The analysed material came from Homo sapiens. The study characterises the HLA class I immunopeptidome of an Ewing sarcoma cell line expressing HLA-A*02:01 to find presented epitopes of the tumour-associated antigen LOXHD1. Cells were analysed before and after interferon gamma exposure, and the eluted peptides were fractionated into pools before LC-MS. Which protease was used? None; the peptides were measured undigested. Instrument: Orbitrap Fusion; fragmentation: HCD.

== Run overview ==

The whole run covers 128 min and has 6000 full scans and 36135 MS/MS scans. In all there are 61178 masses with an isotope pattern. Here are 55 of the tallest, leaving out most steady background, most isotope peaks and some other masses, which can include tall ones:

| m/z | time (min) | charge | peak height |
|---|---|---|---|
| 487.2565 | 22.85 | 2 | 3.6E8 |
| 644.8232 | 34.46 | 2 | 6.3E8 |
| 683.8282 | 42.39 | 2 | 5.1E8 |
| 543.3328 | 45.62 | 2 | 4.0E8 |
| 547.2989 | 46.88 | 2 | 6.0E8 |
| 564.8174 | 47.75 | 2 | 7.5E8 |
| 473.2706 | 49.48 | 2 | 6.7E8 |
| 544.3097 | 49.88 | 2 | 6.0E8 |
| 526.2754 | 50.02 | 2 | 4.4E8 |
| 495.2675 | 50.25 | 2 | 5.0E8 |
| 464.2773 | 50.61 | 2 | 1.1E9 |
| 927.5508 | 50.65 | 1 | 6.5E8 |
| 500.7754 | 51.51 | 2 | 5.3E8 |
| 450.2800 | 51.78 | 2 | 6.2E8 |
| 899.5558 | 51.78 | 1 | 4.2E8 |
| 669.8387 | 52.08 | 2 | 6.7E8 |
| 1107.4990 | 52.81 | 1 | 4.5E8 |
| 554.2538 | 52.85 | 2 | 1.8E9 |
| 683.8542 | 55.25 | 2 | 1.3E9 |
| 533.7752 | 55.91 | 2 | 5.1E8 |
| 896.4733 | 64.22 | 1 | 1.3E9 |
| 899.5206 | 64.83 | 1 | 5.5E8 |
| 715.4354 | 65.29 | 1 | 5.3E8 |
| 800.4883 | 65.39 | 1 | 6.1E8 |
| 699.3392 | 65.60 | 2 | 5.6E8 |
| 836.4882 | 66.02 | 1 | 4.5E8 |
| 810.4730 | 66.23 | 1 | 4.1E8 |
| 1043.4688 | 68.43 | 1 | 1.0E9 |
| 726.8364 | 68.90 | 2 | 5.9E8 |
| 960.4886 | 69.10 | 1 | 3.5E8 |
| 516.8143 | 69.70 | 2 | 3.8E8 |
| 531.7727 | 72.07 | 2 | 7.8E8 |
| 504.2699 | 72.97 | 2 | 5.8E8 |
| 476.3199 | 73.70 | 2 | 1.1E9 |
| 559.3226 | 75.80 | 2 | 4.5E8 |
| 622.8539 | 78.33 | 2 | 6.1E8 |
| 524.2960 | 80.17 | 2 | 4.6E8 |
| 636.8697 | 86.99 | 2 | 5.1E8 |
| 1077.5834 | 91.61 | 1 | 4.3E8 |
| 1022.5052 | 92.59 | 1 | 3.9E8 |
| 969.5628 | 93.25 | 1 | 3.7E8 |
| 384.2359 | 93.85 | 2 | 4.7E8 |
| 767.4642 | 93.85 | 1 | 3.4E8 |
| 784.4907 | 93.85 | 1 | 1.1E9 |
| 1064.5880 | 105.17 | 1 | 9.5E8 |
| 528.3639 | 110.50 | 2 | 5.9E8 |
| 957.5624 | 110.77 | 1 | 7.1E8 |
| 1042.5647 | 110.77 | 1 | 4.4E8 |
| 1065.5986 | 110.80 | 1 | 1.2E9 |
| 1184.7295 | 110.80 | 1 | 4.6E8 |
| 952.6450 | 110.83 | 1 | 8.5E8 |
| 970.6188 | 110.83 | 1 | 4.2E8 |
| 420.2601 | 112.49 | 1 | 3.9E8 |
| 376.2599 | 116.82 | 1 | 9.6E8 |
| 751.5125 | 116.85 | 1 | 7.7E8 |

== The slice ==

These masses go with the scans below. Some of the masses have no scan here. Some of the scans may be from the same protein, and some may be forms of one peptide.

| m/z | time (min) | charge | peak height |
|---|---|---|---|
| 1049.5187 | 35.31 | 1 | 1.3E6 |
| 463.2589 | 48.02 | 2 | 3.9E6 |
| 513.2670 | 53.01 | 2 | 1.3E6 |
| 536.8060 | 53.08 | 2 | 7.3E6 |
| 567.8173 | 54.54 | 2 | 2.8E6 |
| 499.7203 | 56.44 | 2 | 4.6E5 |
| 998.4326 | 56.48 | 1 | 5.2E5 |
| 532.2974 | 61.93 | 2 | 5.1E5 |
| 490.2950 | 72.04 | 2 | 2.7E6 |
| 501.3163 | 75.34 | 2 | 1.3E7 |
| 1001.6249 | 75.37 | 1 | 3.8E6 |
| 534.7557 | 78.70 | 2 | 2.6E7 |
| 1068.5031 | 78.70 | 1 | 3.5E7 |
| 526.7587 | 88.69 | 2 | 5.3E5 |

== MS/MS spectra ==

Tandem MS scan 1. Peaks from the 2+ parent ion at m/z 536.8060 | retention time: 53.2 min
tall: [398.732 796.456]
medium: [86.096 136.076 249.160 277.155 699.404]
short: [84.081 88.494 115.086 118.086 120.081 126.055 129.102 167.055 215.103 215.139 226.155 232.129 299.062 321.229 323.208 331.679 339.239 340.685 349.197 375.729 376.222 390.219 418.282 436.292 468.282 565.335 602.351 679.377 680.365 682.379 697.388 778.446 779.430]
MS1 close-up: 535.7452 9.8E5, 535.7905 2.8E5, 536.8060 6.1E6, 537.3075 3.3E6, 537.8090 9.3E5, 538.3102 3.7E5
Likeliest peptide: YLPPKIENV
Posterior probability: 0.99
Also possible: none close
From: DNA repair and recombination protein RAD54B (RAD54B, Q9Y620)
Assigned peaks: y7++ at 398.73 | y7 at 796.46 | imm. Y at 136.08 | a2 at 249.16 | b2 at 277.16 | imm. L/I at 86.10 | y6 at 699.40 | int. PK at 226.16 | int. PPKIEN at 679.38 | int. PPK at 323.21 | imm. K-NH3 at 84.08 | int. PPKIE at 565.34 | int. PKI at 339.24 | y7-NH3 at 779.43 | y1 at 118.09 | int. LPPK at 436.29 | y5 at 602.35 | y7-NH3++ at 390.22 | y2 at 232.13 | y6-NH3 at 682.38 | int. PKIE at 468.28 | y7-H2O at 778.45 | y2-NH3 at 215.10

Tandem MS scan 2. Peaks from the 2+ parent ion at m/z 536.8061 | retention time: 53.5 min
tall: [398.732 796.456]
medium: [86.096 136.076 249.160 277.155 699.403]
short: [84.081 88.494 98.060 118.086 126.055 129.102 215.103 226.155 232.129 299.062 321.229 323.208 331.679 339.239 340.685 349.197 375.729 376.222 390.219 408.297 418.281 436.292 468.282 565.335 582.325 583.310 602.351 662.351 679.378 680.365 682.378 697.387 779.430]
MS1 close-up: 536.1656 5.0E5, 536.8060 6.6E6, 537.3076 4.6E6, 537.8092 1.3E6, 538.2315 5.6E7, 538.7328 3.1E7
The same precursor as scan 1 and at about the same time. The peaks in common include that scan's b2, y1, y2, y5, y6, y7 and y7++.
Likeliest peptide: YLPPKIENV
Posterior probability: 0.99
Also possible: none close
From: DNA repair and recombination protein RAD54B (RAD54B, Q9Y620)
Assigned peaks: y7++ at 398.73 | y7 at 796.46 | imm. Y at 136.08 | a2 at 249.16 | b2 at 277.16 | imm. L/I at 86.10 | y6 at 699.40 | int. PK at 226.16 | int. PPKIE at 565.34 | int. PPK at 323.21 | int. PPKIEN at 679.38 | imm. K-NH3 at 84.08 | int. PKI at 339.24 | y1 at 118.09 | y7-NH3 at 779.43 | int. LPPK at 436.29 | y2 at 232.13 | int. PKIE at 468.28 | y5 at 602.35 | y6-NH3 at 682.38 | b5-NH3 at 582.33 | y7-NH3++ at 390.22 | y2-NH3 at 215.10

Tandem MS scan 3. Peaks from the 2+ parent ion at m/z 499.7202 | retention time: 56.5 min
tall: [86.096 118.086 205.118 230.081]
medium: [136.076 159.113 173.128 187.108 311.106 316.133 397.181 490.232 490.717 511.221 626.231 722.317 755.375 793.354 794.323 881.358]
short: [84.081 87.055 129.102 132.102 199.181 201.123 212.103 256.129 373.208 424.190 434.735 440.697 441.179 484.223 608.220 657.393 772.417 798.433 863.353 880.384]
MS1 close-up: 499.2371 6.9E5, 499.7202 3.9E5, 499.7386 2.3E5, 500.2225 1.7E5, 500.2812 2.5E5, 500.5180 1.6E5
Likeliest peptide: YM[Oxidation]PMSPASV
Posterior probability: 0.95
Also possible: none close
From: Insulin receptor substrate 2 (IRS2, Q9Y4H2)
Assigned peaks: y2 at 205.12 | y1 at 118.09 | b2 at 311.11 | imm. Y at 136.08 | b7 at 794.32 | b5 at 626.23 | b8 at 881.36 | p-H2O++ at 490.72 | int. PMS at 316.13 | y2-H2O at 187.11 | int. PMSPA at 484.22 | b5-H2O at 608.22 | y4 at 373.21 | int. SPA at 256.13
Probable second peptide in the scan: YM[Oxidation]LSPNASV [z=2] - b3 at 424.19 | b4 at 511.22 | b6 at 722.32 | b7 at 793.35 | b8 at 880.38

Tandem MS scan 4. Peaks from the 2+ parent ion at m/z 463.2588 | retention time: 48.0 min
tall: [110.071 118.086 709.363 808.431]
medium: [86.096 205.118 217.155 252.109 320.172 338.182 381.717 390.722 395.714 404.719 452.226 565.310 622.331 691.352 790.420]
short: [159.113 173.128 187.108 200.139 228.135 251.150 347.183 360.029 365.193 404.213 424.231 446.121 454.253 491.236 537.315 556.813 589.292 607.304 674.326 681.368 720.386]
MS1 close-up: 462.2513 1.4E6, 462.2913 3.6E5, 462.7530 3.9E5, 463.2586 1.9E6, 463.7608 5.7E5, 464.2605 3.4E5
Likeliest peptide: SLHNIGSVV
Posterior probability: 0.99
Also possible: none close
From: 26S proteasome non-ATPase regulatory subunit 9 (PSMD9, O00233)
Assigned peaks: y1 at 118.09 | b8 at 808.43 | imm. H at 110.07 | b7 at 709.36 | b7-H2O at 691.35 | b8-H2O at 790.42 | b4 at 452.23 | imm. L/I at 86.10 | b8++ at 404.72 | b8-H2O++ at 395.71 | b3 at 338.18 | b5 at 565.31 | int. HN at 252.11 | y2 at 217.16 | b3-H2O at 320.17 | b6 at 622.33 | int. SV-CO at 159.11 | int. LHN at 365.19 | p-H2O++ at 454.25 | a2 at 173.13 | a5 at 537.32 | int. LH at 251.15 | int. SV at 187.11 | a4 at 424.23 | int. NI-CO at 200.14 | a7 at 681.37 | int. NI at 228.14

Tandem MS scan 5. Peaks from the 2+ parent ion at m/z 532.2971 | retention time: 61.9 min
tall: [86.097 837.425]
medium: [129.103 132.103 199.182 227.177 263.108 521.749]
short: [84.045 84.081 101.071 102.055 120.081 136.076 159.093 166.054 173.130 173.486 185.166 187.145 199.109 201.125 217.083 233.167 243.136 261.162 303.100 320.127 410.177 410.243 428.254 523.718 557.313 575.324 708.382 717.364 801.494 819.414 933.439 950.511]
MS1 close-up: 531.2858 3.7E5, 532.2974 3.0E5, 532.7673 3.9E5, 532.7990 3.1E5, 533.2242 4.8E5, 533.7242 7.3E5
Likeliest peptide: IIEGKLFPM[Oxidation]
Posterior probability: 0.99
Also possible: none close
From: Dynamin-like GTPase OPA1, mitochondrial (OPA1, O60313)
Assigned peaks: imm. L/I at 86.10 | y7 at 837.43 | a2 at 199.18 | y2 at 263.11 | b2 at 227.18 | b7 at 801.49 | imm. K-NH3 at 84.08 | imm. E-H2O at 84.05 | imm. F at 120.08 | y6 at 708.38 | int. IE at 243.14 | imm. E at 102.06 | int. LF-CO at 233.17 | y3 at 410.18 | y2-CH4SO at 199.11 | y8 at 950.51 | y1 at 166.05 | int. IEGK at 428.25 | int. LF at 261.16 | y7-H2O at 819.41

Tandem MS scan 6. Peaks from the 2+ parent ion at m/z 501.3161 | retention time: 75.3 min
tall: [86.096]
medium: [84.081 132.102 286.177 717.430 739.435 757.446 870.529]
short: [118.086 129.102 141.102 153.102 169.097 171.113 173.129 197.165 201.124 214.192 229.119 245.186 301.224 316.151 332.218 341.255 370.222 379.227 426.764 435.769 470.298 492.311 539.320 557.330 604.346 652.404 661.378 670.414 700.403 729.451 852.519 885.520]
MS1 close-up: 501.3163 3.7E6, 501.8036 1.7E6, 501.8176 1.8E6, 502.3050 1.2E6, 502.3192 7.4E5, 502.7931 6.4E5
Likeliest peptide: KIVESLSLL
Posterior probability: 0.99
Also possible: none close
From: Dynamin-like GTPase OPA1, mitochondrial (OPA1, O60313)
Assigned peaks: imm. L/I at 86.10 | y1 at 132.10 | b8 at 870.53 | b7 at 757.45 | imm. K-NH3 at 84.08 | b7-H2O at 739.44 | b8-H2O++ at 426.76 | y2 at 245.19 | b6 at 670.41 | int. SL-CO at 173.13 | int. SL at 201.12 | b8-H2O at 852.52 | b5 at 557.33 | b3 at 341.26 | b4 at 470.30 | p-H2O++ at 492.31 | b8++ at 435.77 | y3 at 332.22 | b7-H2O++ at 370.22 | b5-H2O at 539.32 | a2 at 214.19 | a7 at 729.45 | int. VE at 229.12 | b6-H2O at 652.40 | b7++ at 379.23 | y6 at 661.38 | int. VES at 316.15
Probable second peptide in the scan: KTFNLIPAV [z=2] - y1 at 118.09 | y3 at 286.18 | b5 at 604.35 | b6 at 717.43 | b8 at 885.52

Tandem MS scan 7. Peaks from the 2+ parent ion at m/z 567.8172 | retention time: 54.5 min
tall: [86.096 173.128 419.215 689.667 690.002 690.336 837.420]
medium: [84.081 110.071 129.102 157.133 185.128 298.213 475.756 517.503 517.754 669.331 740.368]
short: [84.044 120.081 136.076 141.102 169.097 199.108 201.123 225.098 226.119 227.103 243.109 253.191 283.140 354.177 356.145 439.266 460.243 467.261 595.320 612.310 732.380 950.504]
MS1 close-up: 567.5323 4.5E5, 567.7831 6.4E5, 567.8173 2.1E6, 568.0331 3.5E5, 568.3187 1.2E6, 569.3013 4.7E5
Likeliest peptide: ALLPAGGALQHS
Posterior probability: 0.99
Also possible: none close
From: Insulin receptor substrate 2 (IRS2, Q9Y4H2)
Assigned peaks: y9 at 837.42 | y9++ at 419.22 | imm. L/I at 86.10 | b2 at 185.13 | a2 at 157.13 | b3 at 298.21 | y10++ at 475.76 | y7 at 669.33 | imm. H at 110.07 | y8 at 740.37 | y2 at 243.11 | int. PA-CO at 141.10 | int. PA at 169.10 | int. PAGGA at 354.18 | int. PAG at 226.12 | y2-H2O at 225.10 | y10 at 950.50 | int. PAGGAL at 467.26 | imm. Q-NH3 at 84.04 | y6 at 612.31 | int. PAGG at 283.14

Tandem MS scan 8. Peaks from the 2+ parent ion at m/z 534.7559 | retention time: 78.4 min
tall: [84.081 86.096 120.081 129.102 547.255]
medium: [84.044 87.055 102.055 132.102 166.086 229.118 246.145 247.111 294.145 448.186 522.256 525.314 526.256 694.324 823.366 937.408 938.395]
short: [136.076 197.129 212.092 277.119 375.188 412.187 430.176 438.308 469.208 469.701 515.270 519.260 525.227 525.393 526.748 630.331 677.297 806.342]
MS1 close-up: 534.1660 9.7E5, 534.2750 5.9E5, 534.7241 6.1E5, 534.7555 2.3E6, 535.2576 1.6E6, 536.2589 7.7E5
Likeliest peptide: VM[Oxidation]SNVFENL
Posterior probability: 0.99
Also possible: none close
From: Centlein (CNTLN, Q9NXG0)
Assigned peaks: imm. L/I at 86.10 | imm. F at 120.08 | b5 at 547.26 | y2 at 246.15 | b7 at 823.37 | b6 at 694.32 | y1 at 132.10 | b4 at 448.19 | imm. E-H2O at 84.04 | b8 at 937.41 | b2 at 247.11 | imm. E at 102.06 | y2-NH3 at 229.12 | imm. N at 87.06 | y4 at 522.26 | int. FE at 277.12 | a5 at 519.26 | b7-NH3 at 806.34 | y3 at 375.19 | b6-NH3 at 677.30 | b4-H2O at 430.18

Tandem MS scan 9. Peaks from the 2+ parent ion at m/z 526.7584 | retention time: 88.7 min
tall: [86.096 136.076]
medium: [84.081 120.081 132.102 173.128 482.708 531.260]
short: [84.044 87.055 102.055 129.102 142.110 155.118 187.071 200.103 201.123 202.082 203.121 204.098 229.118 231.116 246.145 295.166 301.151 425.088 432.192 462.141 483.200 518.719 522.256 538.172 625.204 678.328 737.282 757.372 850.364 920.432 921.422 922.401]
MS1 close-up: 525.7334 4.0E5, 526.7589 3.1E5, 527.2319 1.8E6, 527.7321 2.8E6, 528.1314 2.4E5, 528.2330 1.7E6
Compared with scan 8, the neutral mass is about 15.99 Da lighter. Recurring here: scan 8's y1, y2 and y4. Moved by the same mass: scan 8's b2 to 231.12, b4 to 432.19, b5 to 531.26, b6 to 678.33, b8 to 921.42.
Likeliest peptide: VMSNVFENL
Posterior probability: 0.99
Also possible: none close
From: Centlein (CNTLN, Q9NXG0)
Assigned peaks: imm. L/I at 86.10 | imm. F at 120.08 | y1 at 132.10 | b5 at 531.26 | y4 at 522.26 | imm. N at 87.06 | y2 at 246.15 | a2 at 203.12 | y2-NH3 at 229.12 | imm. E-H2O at 84.04 | b8 at 921.42 | int. SN at 202.08 | imm. E at 102.06 | b4 at 432.19 | int. SNV at 301.15 | b6 at 678.33 | b2 at 231.12

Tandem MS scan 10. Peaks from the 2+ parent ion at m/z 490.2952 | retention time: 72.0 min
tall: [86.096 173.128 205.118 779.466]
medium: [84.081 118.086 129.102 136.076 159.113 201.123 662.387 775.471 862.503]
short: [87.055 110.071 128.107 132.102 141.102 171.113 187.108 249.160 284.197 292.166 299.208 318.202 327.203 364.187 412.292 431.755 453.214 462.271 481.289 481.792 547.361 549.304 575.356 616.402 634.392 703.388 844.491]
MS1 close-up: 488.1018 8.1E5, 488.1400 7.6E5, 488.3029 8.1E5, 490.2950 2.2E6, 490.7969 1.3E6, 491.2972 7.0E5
Likeliest peptide: SLYKGLLSV
Posterior probability: 0.99
Also possible: none close
From: DNA repair and recombination protein RAD54B (RAD54B, Q9Y620)
Assigned peaks: a2 at 173.13 | imm. L/I at 86.10 | y2 at 205.12 | y7 at 779.47 | y1 at 118.09 | imm. K-NH3 at 84.08 | b7 at 775.47 | b2 at 201.12 | imm. Y at 136.08 | b6 at 662.39 | b8 at 862.50 | int. KGLL at 412.29 | y6 at 616.40 | int. YK at 292.17 | y2-H2O at 187.11 | p-H2O++ M+1 at 481.79 | p-H2O++ at 481.29 | b5 at 549.30 | b8-H2O at 844.49 | b8++ at 431.76 | int. GL at 171.11 | a6 at 634.39 | y3 at 318.20 | b3 at 364.19 | int. KGL at 299.21 | int. LYKG at 462.27 | int. GLL at 284.20

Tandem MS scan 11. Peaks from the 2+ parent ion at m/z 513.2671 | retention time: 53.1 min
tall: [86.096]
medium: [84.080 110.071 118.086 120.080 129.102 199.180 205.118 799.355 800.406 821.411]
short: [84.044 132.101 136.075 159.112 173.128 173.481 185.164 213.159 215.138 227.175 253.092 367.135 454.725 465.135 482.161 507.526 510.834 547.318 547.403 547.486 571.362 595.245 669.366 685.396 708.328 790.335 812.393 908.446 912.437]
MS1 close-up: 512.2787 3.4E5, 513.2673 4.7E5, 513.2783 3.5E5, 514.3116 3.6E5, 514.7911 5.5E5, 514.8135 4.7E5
Likeliest peptide: ILDNHDISV
Posterior probability: 0.99
Also possible: none close
From: Uncharacterized bromodomain-containing protein 10 (BRD10, Q5HYC2)
Assigned peaks: imm. L/I at 86.10 | a2 at 199.18 | b7 at 821.41 | imm. H at 110.07 | y2 at 205.12 | y1 at 118.09 | y7 at 799.36 | b2 at 227.18 | b6 at 708.33 | int. DNHD at 482.16 | int. HD at 253.09 | b8++ at 454.73 | int. DNH at 367.14 | y8 at 912.44 | b8 at 908.45

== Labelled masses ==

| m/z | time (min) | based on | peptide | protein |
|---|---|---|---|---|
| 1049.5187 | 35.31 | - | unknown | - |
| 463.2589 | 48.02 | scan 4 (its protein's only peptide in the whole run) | SLHNIGSVV | PSMD9 (rests on one peptide) |
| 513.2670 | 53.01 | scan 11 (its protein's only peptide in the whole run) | ILDNHDISV | BRD10 (rests on one peptide) |
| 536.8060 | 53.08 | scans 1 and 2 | YLPPKIENV | RAD54B |
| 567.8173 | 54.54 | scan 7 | ALLPAGGALQHS | IRS2 |
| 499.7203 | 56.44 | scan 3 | YM[Oxidation]PMSPASV | IRS2 |
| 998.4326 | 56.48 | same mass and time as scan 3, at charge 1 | YM[Oxidation]PMSPASV | IRS2 |
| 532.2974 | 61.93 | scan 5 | IIEGKLFPM[Oxidation] | OPA1 |
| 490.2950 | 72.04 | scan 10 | SLYKGLLSV | RAD54B |
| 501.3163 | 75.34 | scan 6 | KIVESLSLL | OPA1 |
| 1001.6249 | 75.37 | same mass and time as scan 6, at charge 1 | KIVESLSLL | OPA1 |
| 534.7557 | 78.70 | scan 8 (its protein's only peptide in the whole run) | VM[Oxidation]SNVFENL | CNTLN (rests on one peptide) |
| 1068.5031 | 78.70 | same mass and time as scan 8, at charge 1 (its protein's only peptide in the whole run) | VM[Oxidation]SNVFENL | CNTLN (rests on one peptide) |
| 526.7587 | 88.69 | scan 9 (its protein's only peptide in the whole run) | VMSNVFENL | CNTLN (rests on one peptide) |

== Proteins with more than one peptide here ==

- Scans 1, 2 and 10: 2 peptides of DNA repair and recombination protein RAD54B (RAD54B, Q9Y620). These scans cover residues 538-546 and 618-626 of its 910 residues.
- Scans 3 and 7: 2 peptides of Insulin receptor substrate 2 (IRS2, Q9Y4H2). These scans cover residues 417-428 and 675-683 of its 1338 residues.
- Scans 5 and 6: 2 peptides of Dynamin-like GTPase OPA1, mitochondrial (OPA1, O60313). These scans cover residues 171-179 and 485-493 of its 960 residues.